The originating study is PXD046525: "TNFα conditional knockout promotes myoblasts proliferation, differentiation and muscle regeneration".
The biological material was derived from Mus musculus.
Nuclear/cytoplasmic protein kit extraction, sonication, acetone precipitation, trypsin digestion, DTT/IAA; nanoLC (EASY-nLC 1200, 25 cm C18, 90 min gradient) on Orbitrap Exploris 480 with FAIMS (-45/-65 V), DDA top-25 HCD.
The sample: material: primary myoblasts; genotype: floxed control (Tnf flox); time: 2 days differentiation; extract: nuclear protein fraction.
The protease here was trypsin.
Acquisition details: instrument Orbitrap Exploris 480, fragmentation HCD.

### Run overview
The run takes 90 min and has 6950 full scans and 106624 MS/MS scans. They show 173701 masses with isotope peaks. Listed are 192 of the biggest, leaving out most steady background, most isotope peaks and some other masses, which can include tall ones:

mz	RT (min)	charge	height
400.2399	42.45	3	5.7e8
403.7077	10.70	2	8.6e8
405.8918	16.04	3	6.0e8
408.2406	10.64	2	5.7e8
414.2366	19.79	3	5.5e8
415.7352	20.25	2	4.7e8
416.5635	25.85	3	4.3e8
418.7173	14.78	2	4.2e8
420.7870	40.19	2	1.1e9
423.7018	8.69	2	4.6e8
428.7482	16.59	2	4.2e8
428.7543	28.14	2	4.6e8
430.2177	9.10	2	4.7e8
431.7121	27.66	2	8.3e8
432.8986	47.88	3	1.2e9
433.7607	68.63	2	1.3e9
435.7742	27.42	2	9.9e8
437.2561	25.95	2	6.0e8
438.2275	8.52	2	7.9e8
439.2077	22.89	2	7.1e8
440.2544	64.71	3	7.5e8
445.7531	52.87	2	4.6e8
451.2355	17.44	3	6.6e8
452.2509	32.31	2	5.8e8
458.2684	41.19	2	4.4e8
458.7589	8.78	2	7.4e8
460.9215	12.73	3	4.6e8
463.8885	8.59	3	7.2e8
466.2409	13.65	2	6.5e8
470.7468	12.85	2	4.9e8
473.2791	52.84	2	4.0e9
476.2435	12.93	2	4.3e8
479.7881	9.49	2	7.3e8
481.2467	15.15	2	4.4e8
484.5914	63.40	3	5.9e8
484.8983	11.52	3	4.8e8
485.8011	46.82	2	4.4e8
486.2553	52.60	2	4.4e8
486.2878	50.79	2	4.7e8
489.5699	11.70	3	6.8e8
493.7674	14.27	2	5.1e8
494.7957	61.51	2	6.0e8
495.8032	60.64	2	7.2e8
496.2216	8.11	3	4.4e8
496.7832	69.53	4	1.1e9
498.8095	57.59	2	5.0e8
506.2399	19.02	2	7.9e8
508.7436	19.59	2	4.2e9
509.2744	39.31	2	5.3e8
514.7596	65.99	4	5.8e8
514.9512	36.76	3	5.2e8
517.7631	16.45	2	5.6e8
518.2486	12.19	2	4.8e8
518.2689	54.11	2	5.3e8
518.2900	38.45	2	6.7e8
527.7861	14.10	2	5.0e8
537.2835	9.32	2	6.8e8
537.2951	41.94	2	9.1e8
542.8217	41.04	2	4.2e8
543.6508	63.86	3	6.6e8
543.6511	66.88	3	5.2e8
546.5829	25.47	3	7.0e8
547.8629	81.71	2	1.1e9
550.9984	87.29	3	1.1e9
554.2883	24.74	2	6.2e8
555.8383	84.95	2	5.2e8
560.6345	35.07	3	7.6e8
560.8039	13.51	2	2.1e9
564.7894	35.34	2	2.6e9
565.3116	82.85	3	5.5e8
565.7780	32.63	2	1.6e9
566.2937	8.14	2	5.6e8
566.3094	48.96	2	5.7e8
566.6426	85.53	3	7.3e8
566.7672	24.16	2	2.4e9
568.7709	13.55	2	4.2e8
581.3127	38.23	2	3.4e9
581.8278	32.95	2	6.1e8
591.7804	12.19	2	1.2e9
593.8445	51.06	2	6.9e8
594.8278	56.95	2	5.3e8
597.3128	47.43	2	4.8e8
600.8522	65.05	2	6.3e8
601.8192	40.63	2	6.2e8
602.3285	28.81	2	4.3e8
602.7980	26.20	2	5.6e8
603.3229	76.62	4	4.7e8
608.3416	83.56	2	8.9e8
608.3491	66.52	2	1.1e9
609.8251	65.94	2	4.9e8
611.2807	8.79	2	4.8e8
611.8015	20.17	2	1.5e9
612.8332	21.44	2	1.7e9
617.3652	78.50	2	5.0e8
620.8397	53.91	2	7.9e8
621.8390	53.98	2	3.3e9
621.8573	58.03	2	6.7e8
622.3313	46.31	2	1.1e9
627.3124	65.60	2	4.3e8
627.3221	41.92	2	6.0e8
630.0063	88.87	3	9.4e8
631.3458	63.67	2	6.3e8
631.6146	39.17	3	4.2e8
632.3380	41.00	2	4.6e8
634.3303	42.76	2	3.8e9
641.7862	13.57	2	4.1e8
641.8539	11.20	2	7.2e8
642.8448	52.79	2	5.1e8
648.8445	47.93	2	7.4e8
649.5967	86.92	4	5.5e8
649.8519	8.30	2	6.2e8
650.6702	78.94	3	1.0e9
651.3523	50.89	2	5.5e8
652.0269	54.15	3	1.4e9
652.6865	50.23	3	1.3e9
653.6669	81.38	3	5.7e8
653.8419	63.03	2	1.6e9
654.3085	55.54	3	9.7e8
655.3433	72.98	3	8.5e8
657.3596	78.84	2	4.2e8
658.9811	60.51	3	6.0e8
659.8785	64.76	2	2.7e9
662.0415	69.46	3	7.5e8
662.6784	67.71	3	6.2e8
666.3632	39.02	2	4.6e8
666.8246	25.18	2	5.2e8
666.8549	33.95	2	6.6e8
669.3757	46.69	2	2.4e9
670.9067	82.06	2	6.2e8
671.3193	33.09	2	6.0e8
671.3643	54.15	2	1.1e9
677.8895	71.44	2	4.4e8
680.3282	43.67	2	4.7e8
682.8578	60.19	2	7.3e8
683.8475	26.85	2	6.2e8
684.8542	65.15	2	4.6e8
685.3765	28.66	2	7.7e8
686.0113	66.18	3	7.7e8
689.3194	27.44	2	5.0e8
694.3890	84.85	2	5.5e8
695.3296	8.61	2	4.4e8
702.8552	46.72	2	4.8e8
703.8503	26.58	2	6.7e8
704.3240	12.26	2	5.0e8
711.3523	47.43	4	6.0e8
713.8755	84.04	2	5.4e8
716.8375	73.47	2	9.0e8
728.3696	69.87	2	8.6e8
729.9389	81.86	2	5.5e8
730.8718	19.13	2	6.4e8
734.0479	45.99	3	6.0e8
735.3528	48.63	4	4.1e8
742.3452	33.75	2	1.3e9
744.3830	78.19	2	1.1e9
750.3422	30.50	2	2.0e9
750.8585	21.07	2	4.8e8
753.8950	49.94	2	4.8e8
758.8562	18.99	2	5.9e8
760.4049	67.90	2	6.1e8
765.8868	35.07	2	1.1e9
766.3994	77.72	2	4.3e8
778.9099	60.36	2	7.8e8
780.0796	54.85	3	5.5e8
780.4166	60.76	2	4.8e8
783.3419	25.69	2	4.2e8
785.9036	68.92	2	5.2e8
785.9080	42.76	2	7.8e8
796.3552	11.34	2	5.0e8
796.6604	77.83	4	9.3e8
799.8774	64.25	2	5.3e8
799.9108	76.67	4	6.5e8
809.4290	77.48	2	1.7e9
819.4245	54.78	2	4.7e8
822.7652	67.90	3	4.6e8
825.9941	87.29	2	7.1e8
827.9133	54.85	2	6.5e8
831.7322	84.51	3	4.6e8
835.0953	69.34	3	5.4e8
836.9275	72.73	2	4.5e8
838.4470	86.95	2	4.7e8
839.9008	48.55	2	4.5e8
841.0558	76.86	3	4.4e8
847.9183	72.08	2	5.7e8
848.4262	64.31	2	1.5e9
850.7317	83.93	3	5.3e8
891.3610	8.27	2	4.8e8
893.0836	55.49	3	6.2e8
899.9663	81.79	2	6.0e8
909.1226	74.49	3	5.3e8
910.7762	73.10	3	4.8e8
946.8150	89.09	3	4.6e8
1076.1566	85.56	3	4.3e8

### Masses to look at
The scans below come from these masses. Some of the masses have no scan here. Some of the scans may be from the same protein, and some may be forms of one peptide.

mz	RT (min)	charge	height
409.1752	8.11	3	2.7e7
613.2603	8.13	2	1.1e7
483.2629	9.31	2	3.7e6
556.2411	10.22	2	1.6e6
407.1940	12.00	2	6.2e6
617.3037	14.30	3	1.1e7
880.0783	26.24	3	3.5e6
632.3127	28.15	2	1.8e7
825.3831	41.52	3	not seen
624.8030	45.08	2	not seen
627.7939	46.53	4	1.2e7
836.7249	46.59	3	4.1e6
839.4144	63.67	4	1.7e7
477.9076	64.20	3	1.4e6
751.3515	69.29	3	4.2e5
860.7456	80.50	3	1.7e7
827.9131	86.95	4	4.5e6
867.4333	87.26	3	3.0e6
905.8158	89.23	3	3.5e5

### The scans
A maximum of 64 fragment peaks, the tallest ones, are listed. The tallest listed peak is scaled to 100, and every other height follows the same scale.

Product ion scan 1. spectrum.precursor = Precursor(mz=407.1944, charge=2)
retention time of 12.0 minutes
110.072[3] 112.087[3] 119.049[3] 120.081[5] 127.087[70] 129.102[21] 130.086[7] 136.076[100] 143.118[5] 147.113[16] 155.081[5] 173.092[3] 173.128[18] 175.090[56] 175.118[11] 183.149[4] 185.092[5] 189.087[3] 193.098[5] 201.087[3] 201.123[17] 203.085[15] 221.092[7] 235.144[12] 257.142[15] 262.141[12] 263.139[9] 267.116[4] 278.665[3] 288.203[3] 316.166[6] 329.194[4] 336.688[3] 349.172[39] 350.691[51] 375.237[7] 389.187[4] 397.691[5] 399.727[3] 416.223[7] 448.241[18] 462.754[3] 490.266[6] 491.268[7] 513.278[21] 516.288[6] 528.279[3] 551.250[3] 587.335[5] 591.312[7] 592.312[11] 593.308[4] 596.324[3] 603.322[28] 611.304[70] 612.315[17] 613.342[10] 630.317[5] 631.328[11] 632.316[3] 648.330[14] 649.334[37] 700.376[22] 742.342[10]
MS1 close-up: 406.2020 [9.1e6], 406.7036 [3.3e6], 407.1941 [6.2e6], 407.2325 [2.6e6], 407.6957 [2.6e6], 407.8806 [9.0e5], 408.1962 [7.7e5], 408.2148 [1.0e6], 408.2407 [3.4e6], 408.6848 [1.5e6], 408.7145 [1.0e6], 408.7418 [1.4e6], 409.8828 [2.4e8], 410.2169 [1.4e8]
Possible identities:
* AMYVSDK (prob. 0.99)
Protein: Mitochondrial 10-formyltetrahydrofolate dehydrogenase (Aldh1l2, Q8K009)
Labelled peaks: 147.11 [y1+], 262.14 [y2+], 349.17 [y3+], 448.24 [y4+], 611.30 [y5+], 742.34 [y6+], 203.09 [b2+], 129.10 [y1-H2O+], 130.09 [y1-NH3+], 175.09 [a2+], 136.08 [immonium Y]

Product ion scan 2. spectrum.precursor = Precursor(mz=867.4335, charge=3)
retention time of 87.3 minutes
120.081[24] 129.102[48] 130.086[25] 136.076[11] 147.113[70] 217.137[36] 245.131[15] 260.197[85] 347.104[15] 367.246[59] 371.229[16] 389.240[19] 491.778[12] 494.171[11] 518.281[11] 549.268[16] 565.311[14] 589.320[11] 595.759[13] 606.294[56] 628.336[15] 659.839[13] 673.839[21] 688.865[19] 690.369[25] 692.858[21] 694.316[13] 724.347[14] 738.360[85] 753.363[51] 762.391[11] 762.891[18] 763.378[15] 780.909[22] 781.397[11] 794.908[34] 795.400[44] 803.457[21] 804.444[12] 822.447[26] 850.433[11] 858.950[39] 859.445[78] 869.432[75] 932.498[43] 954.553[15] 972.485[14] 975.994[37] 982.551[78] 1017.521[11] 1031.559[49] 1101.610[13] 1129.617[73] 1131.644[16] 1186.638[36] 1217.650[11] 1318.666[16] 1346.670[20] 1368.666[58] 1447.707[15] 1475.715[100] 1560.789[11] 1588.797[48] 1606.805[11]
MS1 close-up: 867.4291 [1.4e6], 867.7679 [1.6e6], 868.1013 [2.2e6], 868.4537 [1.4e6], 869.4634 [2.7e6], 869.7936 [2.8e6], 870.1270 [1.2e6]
Possible identities:
* MIPASQYFSAGETSVVELTAEELK (prob. 0.90)
Protein: Mitochondrial 10-formyltetrahydrofolate dehydrogenase (Aldh1l2, Q8K009)
Labelled peaks: 147.11 [y1+], 260.20 [y2+], 389.24 [y3+], 518.28 [y4+], 589.32 [y5+], 690.37 [y6+], 803.46 [y7+], 932.50 [y8+], 1031.56 [y9+], 1217.65 [y11+], 245.13 [b2+], 129.10 [y1-H2O+], 130.09 [y1-NH3+], 371.23 [y3-H2O+], 217.14 [a2+], 694.32 [int(PASQYF)], 120.08 [immonium F], 136.08 [immonium Y]

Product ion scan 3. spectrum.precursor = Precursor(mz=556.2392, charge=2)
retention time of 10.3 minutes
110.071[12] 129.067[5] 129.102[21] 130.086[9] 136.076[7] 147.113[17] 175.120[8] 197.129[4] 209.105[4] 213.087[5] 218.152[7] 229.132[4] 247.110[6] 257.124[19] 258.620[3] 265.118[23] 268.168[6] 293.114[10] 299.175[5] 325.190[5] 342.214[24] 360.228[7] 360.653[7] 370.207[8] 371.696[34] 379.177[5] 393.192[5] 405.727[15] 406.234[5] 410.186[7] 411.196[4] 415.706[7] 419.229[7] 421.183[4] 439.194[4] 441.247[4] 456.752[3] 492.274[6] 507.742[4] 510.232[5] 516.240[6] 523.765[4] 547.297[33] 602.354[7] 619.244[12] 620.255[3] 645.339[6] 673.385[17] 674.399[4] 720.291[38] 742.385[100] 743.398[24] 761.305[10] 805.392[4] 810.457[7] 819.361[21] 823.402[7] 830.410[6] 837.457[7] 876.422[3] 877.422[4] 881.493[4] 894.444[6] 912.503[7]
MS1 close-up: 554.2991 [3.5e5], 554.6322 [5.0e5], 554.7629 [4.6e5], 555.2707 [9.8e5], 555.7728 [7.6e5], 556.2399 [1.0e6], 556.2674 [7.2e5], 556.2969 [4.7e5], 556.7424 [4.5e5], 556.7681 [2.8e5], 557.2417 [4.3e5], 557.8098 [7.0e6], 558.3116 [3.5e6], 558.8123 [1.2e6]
Possible identities:
* EYVTCHTCR (prob. 0.99)
Protein: Eukaryotic translation initiation factor 2 subunit 2 (Eif2s2, Q99L45)
Labelled peaks: 175.12 [y1+], 379.18 [y3+], 516.24 [y4+], 258.62 [y4++], 619.24 [y5+], 720.29 [y6+], 360.65 [y6++], 819.36 [y7+], 410.19 [y7++], 293.11 [b2+], 265.12 [a2+], 110.07 [immonium H], 136.08 [immonium Y]

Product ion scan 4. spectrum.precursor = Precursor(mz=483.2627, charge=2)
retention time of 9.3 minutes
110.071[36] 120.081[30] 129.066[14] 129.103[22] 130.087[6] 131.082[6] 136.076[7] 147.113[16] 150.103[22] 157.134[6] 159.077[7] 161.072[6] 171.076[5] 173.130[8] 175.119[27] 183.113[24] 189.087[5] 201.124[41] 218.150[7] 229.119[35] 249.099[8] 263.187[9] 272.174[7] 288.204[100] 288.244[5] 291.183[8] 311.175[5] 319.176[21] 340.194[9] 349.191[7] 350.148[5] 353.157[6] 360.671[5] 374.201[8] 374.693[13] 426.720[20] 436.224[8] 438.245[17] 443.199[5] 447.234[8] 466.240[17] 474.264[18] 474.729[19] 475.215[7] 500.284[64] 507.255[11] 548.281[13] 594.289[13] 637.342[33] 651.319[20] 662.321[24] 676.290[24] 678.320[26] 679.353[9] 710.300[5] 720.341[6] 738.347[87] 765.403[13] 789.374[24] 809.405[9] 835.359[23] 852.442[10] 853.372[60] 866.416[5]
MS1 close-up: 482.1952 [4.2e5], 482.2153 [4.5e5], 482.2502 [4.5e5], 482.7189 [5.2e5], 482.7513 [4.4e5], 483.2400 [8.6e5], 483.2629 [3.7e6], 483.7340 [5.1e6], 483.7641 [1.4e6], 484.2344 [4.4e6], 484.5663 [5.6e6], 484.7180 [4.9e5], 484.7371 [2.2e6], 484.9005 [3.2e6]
Possible identities:
* LSQHPDIR (prob. 0.99)
Protein: Mitochondrial 10-formyltetrahydrofolate dehydrogenase (Aldh1l2, Q8K009)
Labelled peaks: 175.12 [y1+], 288.20 [y2+], 500.28 [y4+], 637.34 [y5+], 319.18 [y5++], 765.40 [y6+], 852.44 [y7+], 426.72 [y7++], 201.12 [b2+], 466.24 [b4+], 678.32 [b6+], 374.20 [y6-H2O++], 374.69 [y6-NH3++], 183.11 [b2-H2O+], 311.18 [b3-H2O+], 173.13 [a2+], 438.25 [a4+], 350.15 [int(HPD)], 353.16 [int(SQH)], 110.07 [immonium H]
Further peaks fit a co-eluting peptide: LDSGSASMAK, 2+, precursor 483.73. Ions: 147.11 [y1+], 218.15 [y2+], 229.12 [b2+], 349.19 [y3+], 436.22 [y4+], 594.29 [y6+], 651.32 [y7+], 738.35 [y8+], 853.37 [y9+]

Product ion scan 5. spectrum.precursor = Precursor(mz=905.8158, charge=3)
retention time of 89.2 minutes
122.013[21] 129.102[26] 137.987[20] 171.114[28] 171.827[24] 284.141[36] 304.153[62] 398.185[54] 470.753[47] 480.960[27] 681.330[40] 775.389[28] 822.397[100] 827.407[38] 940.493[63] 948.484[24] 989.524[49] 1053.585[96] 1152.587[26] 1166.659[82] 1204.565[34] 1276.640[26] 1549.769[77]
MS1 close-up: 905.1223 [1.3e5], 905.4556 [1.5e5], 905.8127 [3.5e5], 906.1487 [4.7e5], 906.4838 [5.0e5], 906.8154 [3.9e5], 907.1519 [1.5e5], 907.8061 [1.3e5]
Possible identities:
* KEPLGAC[+57.0215]AIIIPWNYPLMMLAWK (prob. 0.90)
Protein: Mitochondrial 10-formyltetrahydrofolate dehydrogenase (Aldh1l2, Q8K009)
Labelled peaks: 989.52 [y8+], 1152.59 [y9+], 1549.77 [y12+], 775.39 [y12++], 827.41 [b8+], 940.49 [b9+], 470.75 [b9++], 1053.59 [b10+], 1166.66 [b11+], 129.10 [y1-H2O+], 1276.64 [b22-NH3++], 171.11 [int(LG)], 284.14 [int(PW)], 398.19 [int(PWN)]

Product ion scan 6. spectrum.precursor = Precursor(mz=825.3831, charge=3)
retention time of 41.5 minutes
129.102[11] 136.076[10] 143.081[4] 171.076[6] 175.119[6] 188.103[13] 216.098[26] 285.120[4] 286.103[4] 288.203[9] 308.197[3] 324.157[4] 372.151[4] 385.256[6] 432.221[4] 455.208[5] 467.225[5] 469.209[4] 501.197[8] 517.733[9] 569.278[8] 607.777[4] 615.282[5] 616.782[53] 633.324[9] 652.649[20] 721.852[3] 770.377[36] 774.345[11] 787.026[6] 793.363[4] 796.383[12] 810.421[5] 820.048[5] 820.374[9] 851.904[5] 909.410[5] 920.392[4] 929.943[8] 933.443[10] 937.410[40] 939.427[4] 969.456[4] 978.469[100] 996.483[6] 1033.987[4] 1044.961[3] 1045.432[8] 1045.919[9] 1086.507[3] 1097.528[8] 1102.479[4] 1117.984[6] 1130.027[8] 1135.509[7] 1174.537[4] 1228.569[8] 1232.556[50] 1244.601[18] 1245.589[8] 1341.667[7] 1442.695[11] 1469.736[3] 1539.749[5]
Possible identities:
* NTSSEPPEYQLMTGEQIHQER (prob. 0.99)
Protein: Translation initiation factor IF-3, mitochondrial (Mtif3, Q9CZD5)
Labelled peaks: 175.12 [y1+], 432.22 [y3+], 569.28 [y4+], 810.42 [y6+], 996.48 [y8+], 1097.53 [y9+], 1228.57 [y10+], 1341.67 [y11+], 1469.74 [y12+], 929.94 [y15++], 978.47 [y16++], 1086.51 [y18++], 1130.03 [y19++], 216.10 [b2+], 969.46 [y16-H2O++], 1033.99 [y17-H2O++], 285.12 [b3-H2O+], 286.10 [b3-NH3+], 372.15 [b4-H2O+], 501.20 [b5-H2O+], 188.10 [a2+], 324.16 [int(EPP)], 615.28 [int(PPEYQ)], 136.08 [immonium Y]

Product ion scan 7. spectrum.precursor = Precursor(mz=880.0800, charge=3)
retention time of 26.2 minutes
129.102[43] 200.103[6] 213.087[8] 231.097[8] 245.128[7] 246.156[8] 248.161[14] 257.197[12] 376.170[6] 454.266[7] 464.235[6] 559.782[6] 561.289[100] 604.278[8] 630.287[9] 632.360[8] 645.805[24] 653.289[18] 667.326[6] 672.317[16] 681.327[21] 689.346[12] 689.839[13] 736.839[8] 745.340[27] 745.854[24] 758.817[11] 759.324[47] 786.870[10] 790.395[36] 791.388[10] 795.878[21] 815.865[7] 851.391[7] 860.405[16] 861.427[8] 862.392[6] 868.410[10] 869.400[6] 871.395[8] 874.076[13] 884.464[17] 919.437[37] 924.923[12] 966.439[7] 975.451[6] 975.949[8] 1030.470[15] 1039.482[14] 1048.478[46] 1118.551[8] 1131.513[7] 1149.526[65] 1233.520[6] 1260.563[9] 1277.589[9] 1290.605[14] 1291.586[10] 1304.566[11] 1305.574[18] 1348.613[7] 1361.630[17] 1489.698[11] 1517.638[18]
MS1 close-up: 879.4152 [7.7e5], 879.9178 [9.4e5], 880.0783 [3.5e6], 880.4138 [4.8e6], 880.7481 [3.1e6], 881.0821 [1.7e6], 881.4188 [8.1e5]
Possible identities:
* KKPFMLDEEGDAQTEETQPSETK (prob. 0.99)
Protein: Eukaryotic translation initiation factor 2 subunit 2 (Eif2s2, Q99L45)
Labelled peaks: 248.16 [y2+], 464.24 [y4+], 561.29 [y5+], 689.35 [y6+], 790.40 [y7+], 919.44 [y8+], 1048.48 [y9+], 1149.53 [y10+], 1277.59 [y11+], 1348.61 [y12+], 257.20 [b2+], 129.10 [b2++], 632.36 [b5+], 1118.55 [b9+], 559.78 [b9++], 1290.61 [b11+], 645.81 [b11++], 1361.63 [b12+], 681.33 [b12++], 1489.70 [b13+], 795.88 [b14++], 860.41 [b15++], 924.92 [b16++], 975.45 [b17++], 1039.48 [b18++], 1131.51 [b20++], 672.32 [y6-NH3+], 1030.47 [y9-H2O+], 1260.56 [y11-NH3+], 630.29 [y11-H2O++], 736.84 [b13-NH3++], 786.87 [b14-H2O++], 851.39 [b15-H2O++], 966.44 [b17-H2O++], 874.08 [prec-H2O+++], 200.10 [int(AQ)], 213.09 [int(TE-H2O)], 231.10 [int(TE)], 245.13 [int(PF)], 376.17 [int(PFM)], 604.28 [int(PFMLD)], 975.95 [b17++ M+1]

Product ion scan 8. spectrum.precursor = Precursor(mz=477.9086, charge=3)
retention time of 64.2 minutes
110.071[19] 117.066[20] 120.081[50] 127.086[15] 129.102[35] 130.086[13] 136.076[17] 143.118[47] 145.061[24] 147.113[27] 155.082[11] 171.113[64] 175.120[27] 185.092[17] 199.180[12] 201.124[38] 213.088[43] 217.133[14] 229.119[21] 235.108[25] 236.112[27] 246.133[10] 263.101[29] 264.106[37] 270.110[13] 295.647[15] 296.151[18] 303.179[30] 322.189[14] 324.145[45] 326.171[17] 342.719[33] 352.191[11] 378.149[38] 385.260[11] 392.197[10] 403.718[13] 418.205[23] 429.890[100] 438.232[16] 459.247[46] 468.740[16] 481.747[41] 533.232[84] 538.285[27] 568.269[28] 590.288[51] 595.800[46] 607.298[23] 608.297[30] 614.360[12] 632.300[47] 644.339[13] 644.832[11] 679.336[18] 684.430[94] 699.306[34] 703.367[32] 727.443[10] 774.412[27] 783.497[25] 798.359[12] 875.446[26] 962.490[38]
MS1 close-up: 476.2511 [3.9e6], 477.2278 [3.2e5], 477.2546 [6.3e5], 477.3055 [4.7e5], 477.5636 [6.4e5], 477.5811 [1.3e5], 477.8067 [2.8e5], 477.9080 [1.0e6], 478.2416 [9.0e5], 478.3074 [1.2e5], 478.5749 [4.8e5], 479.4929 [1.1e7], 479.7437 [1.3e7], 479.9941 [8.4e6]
Possible identities:
* SGPDLSTALMHFR (prob. 0.99)
Protein: Microsomal glutathione S-transferase 1 (Mgst1, Q91VS7)
Labelled peaks: 175.12 [y1+], 322.19 [y2+], 459.25 [y3+], 590.29 [y4+], 295.65 [y4++], 703.37 [y5+], 352.19 [y5++], 774.41 [y6+], 875.45 [y7+], 438.23 [y7++], 962.49 [y8+], 481.75 [y8++], 538.29 [y9++], 595.80 [y10++], 644.34 [y11++], 429.89 [y11+++], 145.06 [b2+], 117.07 [a2+], 270.11 [int(GPD)], 326.17 [int(PDL)], 110.07 [immonium H], 120.08 [immonium F]

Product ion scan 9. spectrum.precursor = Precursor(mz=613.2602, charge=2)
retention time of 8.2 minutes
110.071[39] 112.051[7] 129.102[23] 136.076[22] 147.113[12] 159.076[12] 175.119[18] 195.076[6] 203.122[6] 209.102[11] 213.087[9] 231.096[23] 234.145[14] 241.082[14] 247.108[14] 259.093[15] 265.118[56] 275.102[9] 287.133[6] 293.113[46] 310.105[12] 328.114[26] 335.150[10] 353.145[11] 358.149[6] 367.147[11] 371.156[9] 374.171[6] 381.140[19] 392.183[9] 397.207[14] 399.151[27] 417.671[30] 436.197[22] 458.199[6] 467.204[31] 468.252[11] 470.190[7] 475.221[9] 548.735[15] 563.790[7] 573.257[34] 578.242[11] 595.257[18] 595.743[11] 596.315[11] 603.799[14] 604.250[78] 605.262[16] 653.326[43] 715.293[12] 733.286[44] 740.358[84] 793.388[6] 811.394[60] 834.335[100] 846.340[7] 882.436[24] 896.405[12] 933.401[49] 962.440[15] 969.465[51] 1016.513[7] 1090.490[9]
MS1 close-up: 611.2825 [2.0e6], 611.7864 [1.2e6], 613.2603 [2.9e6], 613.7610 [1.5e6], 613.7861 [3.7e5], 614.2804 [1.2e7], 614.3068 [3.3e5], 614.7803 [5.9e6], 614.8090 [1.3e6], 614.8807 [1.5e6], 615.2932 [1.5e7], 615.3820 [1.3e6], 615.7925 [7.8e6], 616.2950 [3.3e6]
Against scan 3, the neutral mass is about 114.04 Da heavier. Shared peaks include that scan's b2+ and y1+. Shifted by that mass, divided by the ion's charge: scan 3's y5+ to 733.29, y6+ to 834.34, y6++ to 417.67, y7+ to 933.40, y7++ to 467.20.
Possible identities:
* EYVTC[+57.0215]HTC[+57.0215]R (prob. 0.99)
Protein: Eukaryotic translation initiation factor 2 subunit 2 (Eif2s2, Q99L45)
Labelled peaks: 175.12 [y1+], 335.15 [y2+], 436.20 [y3+], 573.26 [y4+], 287.13 [y4++], 733.29 [y5+], 367.15 [y5++], 834.34 [y6+], 417.67 [y6++], 933.40 [y7+], 467.20 [y7++], 548.74 [y8++], 293.11 [b2+], 392.18 [b3+], 458.20 [y7-H2O++], 275.10 [b2-H2O+], 374.17 [b3-H2O+], 475.22 [b4-H2O+], 265.12 [a2+], 604.25 [prec-H2O++], 110.07 [immonium H], 136.08 [immonium Y]

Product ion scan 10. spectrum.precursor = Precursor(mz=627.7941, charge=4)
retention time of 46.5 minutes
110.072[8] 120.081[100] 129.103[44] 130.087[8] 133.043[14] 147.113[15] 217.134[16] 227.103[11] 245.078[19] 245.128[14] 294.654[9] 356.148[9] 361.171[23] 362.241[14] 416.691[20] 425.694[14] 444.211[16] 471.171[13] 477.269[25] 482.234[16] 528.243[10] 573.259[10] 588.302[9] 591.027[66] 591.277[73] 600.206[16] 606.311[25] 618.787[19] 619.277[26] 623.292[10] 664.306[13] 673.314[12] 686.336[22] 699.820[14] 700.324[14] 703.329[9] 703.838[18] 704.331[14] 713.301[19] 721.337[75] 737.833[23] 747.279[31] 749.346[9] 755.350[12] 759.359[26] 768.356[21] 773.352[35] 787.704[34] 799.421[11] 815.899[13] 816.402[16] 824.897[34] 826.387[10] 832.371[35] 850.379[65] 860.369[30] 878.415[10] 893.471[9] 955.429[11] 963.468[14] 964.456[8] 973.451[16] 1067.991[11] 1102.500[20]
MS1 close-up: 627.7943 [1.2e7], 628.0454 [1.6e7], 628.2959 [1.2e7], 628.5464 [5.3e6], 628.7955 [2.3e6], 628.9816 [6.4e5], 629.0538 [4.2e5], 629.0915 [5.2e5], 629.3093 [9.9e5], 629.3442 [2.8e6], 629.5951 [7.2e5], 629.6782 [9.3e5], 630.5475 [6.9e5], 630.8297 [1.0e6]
Possible identities:
* FPEEDEILEKDEALEDEDSKK (prob. 0.99)
Protein: Eukaryotic translation initiation factor 2 subunit 2 (Eif2s2, Q99L45)
Labelled peaks: 147.11 [y1+], 362.24 [y3+], 477.27 [y4+], 606.31 [y5+], 721.34 [y6+], 361.17 [y6++], 850.38 [y7+], 425.69 [y7++], 963.47 [y8+], 482.23 [y8++], 703.84 [y12++], 768.36 [y13++], 824.90 [y14++], 1067.99 [y18++], 755.35 [y19+++], 787.70 [y20+++], 591.03 [y20++++], 245.13 [b2+], 747.28 [b6+], 860.37 [b7+], 973.45 [b8+], 1102.50 [b9+], 673.31 [b11++], 737.83 [b12++], 773.35 [b13++], 129.10 [y1-H2O+], 130.09 [y1-NH3+], 588.30 [y5-H2O+], 294.65 [y5-H2O++], 703.33 [y6-H2O+], 832.37 [y7-H2O+], 416.69 [y7-H2O++], 759.36 [y13-H2O++], 815.90 [y14-H2O++], 955.43 [b8-H2O+], 664.31 [b11-H2O++], 217.13 [a2+], 623.29 [prec-H2O++++], 227.10 [int(PE)], 245.08 [int(ED)], 356.15 [int(PEE)], 444.21 [int(KDEA)], 471.17 [int(PEED)], 713.30 [int(PEEDEI)], 120.08 [immonium F], 591.28 [y20++++ M+1], 816.40 [y14-H2O++ M+1]

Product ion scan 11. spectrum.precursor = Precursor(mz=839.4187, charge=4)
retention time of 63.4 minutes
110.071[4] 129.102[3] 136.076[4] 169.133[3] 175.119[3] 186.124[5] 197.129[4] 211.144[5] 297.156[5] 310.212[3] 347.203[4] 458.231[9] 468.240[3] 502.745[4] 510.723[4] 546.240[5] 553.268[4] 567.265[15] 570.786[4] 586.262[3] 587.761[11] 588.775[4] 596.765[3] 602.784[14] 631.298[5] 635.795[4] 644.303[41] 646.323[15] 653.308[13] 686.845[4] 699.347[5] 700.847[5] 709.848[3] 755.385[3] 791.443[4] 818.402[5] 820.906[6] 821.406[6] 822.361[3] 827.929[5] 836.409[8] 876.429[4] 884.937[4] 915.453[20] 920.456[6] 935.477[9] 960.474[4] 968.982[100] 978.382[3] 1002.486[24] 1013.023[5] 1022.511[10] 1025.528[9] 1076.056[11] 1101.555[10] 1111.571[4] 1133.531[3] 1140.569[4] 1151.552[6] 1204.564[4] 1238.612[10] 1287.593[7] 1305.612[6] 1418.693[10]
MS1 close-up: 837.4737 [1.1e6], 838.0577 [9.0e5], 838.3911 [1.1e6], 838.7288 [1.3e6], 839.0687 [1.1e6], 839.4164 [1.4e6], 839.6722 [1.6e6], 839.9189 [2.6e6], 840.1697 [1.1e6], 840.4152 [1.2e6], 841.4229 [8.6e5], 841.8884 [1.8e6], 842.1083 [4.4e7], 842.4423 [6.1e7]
Possible identities:
* LPVPHN[+0.9840]GSSNEATLPAQMSALHVSPPTSADTAR (prob. 0.80)
* LPVPHNGSSN[+0.9840]EATLPAQMSALHVSPPTSADTAR (prob. 0.05)
These differ only in where the modification sits.
Protein: PDZ and LIM domain protein 4 (Pdlim4, P70271)
Labelled peaks, taking the likeliest candidate: 175.12 [y1+], 347.20 [y3+], 818.40 [y8+], 915.45 [y9+], 458.23 [y9++], 1002.49 [y10+], 1101.56 [y11+], 1238.61 [y12+], 755.39 [y15++], 820.91 [y16++], 884.94 [y17++], 920.46 [y18++], 968.98 [y19++], 646.32 [y19+++], 1025.53 [y20++], 1076.06 [y21++], 1111.57 [y22++], 211.14 [b2+], 310.21 [b3+], 502.75 [b10++], 1133.53 [b11+], 567.27 [b11++], 1204.56 [b12+], 602.78 [b12++], 1305.61 [b13+], 653.31 [b13++], 1418.69 [b14+], 709.85 [b14++], 876.43 [y17-NH3++], 960.47 [y19-NH3++], 699.35 [b7-NH3+], 1287.59 [b13-H2O+], 644.30 [b13-H2O++], 700.85 [b14-H2O++], 169.13 [int(PV-CO)], 197.13 [int(PV)], 297.16 [int(PAQ)], 586.26 [int(PAQMSA)], 110.07 [immonium H], 821.41 [y16++ M+1]

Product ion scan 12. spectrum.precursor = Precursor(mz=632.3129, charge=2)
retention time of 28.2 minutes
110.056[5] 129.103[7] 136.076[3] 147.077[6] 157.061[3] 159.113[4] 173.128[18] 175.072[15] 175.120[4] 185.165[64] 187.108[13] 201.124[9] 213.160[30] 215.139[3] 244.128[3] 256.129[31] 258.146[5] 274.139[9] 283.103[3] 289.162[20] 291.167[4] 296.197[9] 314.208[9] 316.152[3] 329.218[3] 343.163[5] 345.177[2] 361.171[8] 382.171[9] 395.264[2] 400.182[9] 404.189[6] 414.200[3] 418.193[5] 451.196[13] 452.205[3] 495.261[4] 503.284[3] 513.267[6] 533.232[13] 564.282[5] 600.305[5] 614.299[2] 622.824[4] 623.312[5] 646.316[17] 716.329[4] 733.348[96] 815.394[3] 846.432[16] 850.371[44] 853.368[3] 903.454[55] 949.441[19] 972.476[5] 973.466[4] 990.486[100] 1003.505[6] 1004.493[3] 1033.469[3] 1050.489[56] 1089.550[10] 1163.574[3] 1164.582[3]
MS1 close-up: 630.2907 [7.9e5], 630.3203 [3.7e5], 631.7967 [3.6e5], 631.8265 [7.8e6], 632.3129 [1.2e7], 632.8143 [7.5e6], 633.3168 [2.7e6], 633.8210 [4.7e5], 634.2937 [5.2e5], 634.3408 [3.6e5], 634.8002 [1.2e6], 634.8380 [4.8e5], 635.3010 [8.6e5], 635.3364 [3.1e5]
Possible identities:
* SSVSGISLEDNR (prob. 0.99)
Protein: PDZ and LIM domain protein 4 (Pdlim4, P70271)
Labelled peaks: 175.12 [y1+], 289.16 [y2+], 404.19 [y3+], 533.23 [y4+], 646.32 [y5+], 733.35 [y6+], 846.43 [y7+], 903.45 [y8+], 990.49 [y9+], 1089.55 [y10+], 175.07 [b2+], 274.14 [b3+], 361.17 [b4+], 418.19 [b5+], 972.48 [y9-H2O+], 973.47 [y9-NH3+], 157.06 [b2-H2O+], 256.13 [b3-H2O+], 343.16 [b4-H2O+], 400.18 [b5-H2O+], 513.27 [b6-H2O+], 147.08 [a2+], 623.31 [prec-H2O++], 159.11 [int(SV-CO)], 173.13 [int(IS-CO)], 187.11 [int(SV)], 201.12 [int(IS)], 244.13 [int(VSG)], 258.15 [int(SGI)], 296.20 [int(ISL-H2O)], 314.21 [int(ISL)], 345.18 [int(SGIS)]

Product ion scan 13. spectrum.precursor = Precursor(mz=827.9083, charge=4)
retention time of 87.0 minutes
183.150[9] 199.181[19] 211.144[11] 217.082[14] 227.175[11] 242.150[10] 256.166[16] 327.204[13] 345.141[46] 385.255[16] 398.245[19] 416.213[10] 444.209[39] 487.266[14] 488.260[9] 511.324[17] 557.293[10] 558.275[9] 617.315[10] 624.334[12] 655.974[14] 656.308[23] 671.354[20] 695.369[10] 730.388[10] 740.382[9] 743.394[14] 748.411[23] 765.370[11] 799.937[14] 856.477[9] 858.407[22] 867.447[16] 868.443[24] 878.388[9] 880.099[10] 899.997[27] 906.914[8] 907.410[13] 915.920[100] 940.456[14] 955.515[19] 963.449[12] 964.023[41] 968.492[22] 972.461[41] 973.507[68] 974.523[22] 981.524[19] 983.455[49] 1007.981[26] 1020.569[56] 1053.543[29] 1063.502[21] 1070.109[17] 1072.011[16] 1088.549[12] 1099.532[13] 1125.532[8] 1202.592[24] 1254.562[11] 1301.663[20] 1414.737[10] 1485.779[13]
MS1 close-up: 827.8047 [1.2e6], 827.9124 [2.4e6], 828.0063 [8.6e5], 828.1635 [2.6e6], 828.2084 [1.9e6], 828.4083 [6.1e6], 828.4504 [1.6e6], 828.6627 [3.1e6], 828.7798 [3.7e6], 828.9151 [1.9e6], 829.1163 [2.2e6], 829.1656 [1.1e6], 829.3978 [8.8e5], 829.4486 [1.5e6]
Possible identities:
* AALAALC[+57.0215]PGDLIQAIN[+0.9840]GESTELMTHLEAQNR (prob. 0.90)
Protein: PDZ and LIM domain protein 4 (Pdlim4, P70271)
Labelled peaks: 488.26 [y4+], 730.39 [y6+], 867.45 [y7+], 968.49 [y8+], 1099.53 [y9+], 765.37 [y13++], 858.41 [y15++], 915.92 [y16++], 972.46 [y17++], 1007.98 [y18++], 1072.01 [y19++], 880.10 [y24+++], 256.17 [b3+], 327.20 [b4+], 398.25 [b5+], 511.32 [b6+], 671.35 [b7+], 940.46 [b10+], 1053.54 [b11+], 906.91 [y16-H2O++], 907.41 [y16-NH3++], 963.45 [y17-H2O++], 1063.50 [y19-NH3++], 624.33 [int(PGDLIQ)]

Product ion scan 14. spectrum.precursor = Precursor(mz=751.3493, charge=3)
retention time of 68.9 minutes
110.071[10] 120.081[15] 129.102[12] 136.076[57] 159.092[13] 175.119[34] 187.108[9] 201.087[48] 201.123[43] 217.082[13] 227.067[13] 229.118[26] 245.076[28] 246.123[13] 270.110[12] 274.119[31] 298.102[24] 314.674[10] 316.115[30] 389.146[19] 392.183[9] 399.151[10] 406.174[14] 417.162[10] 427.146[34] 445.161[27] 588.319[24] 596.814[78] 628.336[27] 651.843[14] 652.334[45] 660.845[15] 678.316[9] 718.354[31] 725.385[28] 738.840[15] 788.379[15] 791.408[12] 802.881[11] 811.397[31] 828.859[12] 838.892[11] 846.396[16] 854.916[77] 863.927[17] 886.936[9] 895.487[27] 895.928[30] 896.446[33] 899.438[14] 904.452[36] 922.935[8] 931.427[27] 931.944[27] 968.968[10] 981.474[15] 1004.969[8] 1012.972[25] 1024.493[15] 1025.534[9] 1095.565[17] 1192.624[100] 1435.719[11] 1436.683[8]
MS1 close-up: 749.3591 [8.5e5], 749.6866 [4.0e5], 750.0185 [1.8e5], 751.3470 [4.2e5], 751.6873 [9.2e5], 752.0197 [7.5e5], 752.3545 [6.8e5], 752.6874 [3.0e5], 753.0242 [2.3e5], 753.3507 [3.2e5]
Possible identities:
* EN[+0.9840]AEVSWDQPAEGLHNWIR (prob. 0.98)
Protein: Mitochondrial 10-formyltetrahydrofolate dehydrogenase (Aldh1l2, Q8K009)
Labelled peaks: 175.12 [y1+], 588.32 [y4+], 725.39 [y5+], 895.49 [y7+], 1095.57 [y9+], 1192.62 [y10+], 596.81 [y10++], 660.85 [y11++], 1435.72 [y12+], 718.35 [y12++], 811.40 [y13++], 854.92 [y14++], 904.45 [y15++], 968.97 [y16++], 245.08 [b2+], 316.12 [b3+], 445.16 [b4+], 651.84 [y11-H2O++], 652.33 [y11-NH3++], 802.88 [y13-NH3++], 846.40 [y14-NH3++], 895.93 [y15-NH3++], 227.07 [b2-H2O+], 298.10 [b3-H2O+], 427.15 [b4-H2O+], 217.08 [a2+], 417.16 [a4+], 187.11 [int(VS)], 201.09 [int(AE)], 201.12 [int(EV-CO)], 229.12 [int(EV)], 246.12 [int(SW-CO)], 274.12 [int(SW)], 389.15 [int(SWD)], 110.07 [immonium H], 159.09 [immonium W]

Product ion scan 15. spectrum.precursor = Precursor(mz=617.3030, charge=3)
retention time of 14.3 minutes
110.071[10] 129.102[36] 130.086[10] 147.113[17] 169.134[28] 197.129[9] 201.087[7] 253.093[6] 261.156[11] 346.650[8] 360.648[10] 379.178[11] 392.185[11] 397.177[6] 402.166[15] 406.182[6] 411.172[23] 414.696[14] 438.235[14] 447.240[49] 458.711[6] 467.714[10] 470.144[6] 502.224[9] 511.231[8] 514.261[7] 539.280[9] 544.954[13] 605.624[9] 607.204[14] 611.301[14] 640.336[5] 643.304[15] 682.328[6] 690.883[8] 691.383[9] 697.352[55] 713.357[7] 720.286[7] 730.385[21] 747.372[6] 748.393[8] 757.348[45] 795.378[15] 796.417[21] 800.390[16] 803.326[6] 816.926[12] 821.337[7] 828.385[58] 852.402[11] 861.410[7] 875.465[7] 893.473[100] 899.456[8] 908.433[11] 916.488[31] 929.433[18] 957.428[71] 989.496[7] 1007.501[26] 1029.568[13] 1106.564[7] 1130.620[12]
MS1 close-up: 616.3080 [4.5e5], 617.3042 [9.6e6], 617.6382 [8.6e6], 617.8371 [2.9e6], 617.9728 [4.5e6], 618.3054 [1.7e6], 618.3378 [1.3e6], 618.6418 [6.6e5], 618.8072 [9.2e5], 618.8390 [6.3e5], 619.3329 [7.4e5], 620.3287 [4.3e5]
Possible identities:
* GC[+57.0215]HDHLTLSVSRPENK (prob. 0.99)
Protein: PDZ and LIM domain protein 4 (Pdlim4, P70271)
Labelled peaks: 147.11 [y1+], 261.16 [y2+], 730.39 [y6+], 916.49 [y8+], 1029.57 [y9+], 1130.62 [y10+], 690.88 [y12++], 748.39 [y13++], 816.93 [y14++], 544.95 [y14+++], 470.14 [b4+], 607.20 [b5+], 720.29 [b6+], 360.65 [b6++], 821.34 [b7+], 411.17 [b7++], 467.71 [b8++], 511.23 [b9++], 682.33 [b12++], 795.38 [b14++], 852.40 [b15++], 129.10 [y1-H2O+], 130.09 [y1-NH3+], 713.36 [y6-NH3+], 899.46 [y8-NH3+], 803.33 [b7-H2O+], 402.17 [b7-H2O++], 458.71 [b8-H2O++], 502.22 [b9-H2O++], 611.30 [prec-H2O+++], 110.07 [immonium H]
Further peaks fit a co-eluting peptide: KVVGC[+57.0215]SC[+57.0215]VVVK, 2+, precursor 617.84. Ions: 691.38 [y6+], 908.43 [y8+], 989.50 [b9+], 1007.50 [y9+], 1106.56 [y10+]

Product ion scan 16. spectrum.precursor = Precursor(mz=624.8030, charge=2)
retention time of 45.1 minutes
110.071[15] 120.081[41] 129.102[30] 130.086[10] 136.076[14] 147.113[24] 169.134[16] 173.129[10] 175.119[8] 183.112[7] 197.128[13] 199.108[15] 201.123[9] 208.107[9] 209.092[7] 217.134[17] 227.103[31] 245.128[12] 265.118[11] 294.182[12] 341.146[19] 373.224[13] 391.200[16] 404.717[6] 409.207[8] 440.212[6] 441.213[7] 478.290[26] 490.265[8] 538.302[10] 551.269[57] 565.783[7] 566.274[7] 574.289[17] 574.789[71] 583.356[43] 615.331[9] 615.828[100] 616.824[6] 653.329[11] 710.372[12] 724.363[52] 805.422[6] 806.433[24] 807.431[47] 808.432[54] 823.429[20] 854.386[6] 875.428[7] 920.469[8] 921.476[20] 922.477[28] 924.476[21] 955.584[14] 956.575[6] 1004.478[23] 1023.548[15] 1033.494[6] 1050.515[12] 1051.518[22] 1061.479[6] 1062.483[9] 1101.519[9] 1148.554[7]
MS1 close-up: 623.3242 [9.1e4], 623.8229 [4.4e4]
Possible identities:
* FPEEDEILEK (prob. 0.90)
Protein: Eukaryotic translation initiation factor 2 subunit 2 (Eif2s2, Q99L45)
Labelled peaks: 147.11 [y1+], 875.43 [y7+], 1004.48 [y8+], 1101.52 [y9+], 551.27 [y9++], 245.13 [b2+], 129.10 [y1-H2O+], 130.09 [y1-NH3+], 217.13 [a2+], 120.08 [immonium F]
Further peaks fit a co-eluting peptide: QPVTVADYISR, 2+, precursor 624.83. Ions: 175.12 [y1+], 538.30 [y4+], 653.33 [y5+], 724.36 [y6+], 823.43 [y7+], 924.48 [y8+], 1023.55 [y9+]

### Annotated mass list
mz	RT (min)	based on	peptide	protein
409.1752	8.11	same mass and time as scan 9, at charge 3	EYVTC[+57.0215]HTC[+57.0215]R	Eif2s2
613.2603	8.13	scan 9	EYVTC[+57.0215]HTC[+57.0215]R	Eif2s2
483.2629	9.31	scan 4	LSQHPDIR	Aldh1l2
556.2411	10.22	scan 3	EYVTCHTCR	Eif2s2
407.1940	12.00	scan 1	AMYVSDK	Aldh1l2
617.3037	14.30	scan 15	GC[+57.0215]HDHLTLSVSRPENK	Pdlim4
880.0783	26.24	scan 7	KKPFMLDEEGDAQTEETQPSETK	Eif2s2
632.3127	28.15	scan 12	SSVSGISLEDNR	Pdlim4
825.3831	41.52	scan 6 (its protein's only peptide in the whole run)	NTSSEPPEYQLMTGEQIHQER	Mtif3 (rests on one peptide)
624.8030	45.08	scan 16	FPEEDEILEK	Eif2s2
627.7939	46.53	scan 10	FPEEDEILEKDEALEDEDSKK	Eif2s2
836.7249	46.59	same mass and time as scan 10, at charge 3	FPEEDEILEKDEALEDEDSKK	Eif2s2
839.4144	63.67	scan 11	LPVPHN[+0.9840]GSSNEATLPAQMSALHVSPPTSADTAR (site uncertain)	Pdlim4
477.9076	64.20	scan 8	SGPDLSTALMHFR	Mgst1
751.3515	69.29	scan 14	EN[+0.9840]AEVSWDQPAEGLHNWIR	Aldh1l2
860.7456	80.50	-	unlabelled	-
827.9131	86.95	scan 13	AALAALC[+57.0215]PGDLIQAIN[+0.9840]GESTELMTHLEAQNR	Pdlim4
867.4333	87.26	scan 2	MIPASQYFSAGETSVVELTAEELK	Aldh1l2
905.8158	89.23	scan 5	KEPLGAC[+57.0215]AIIIPWNYPLMMLAWK	Aldh1l2

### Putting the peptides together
- Scans 1, 2, 4, 5 and 14: 5 peptides of Mitochondrial 10-formyltetrahydrofolate dehydrogenase (Aldh1l2, Q8K009). These scans cover residues 229-247, 320-343, 582-604, 658-665 and 867-873 of its 923 residues.
- Scans 3, 7, 9, 10 and 16: 4 peptides of Eukaryotic translation initiation factor 2 subunit 2 (Eif2s2, Q99L45). These scans cover residues 20-42, 133-153 and 275-283 of its 331 residues.
- Scans 11, 12, 13 and 15: 4 peptides of PDZ and LIM domain protein 4 (Pdlim4, P70271). These scans cover residues 38-68, 71-86, 118-129 and 142-174 of its 330 residues.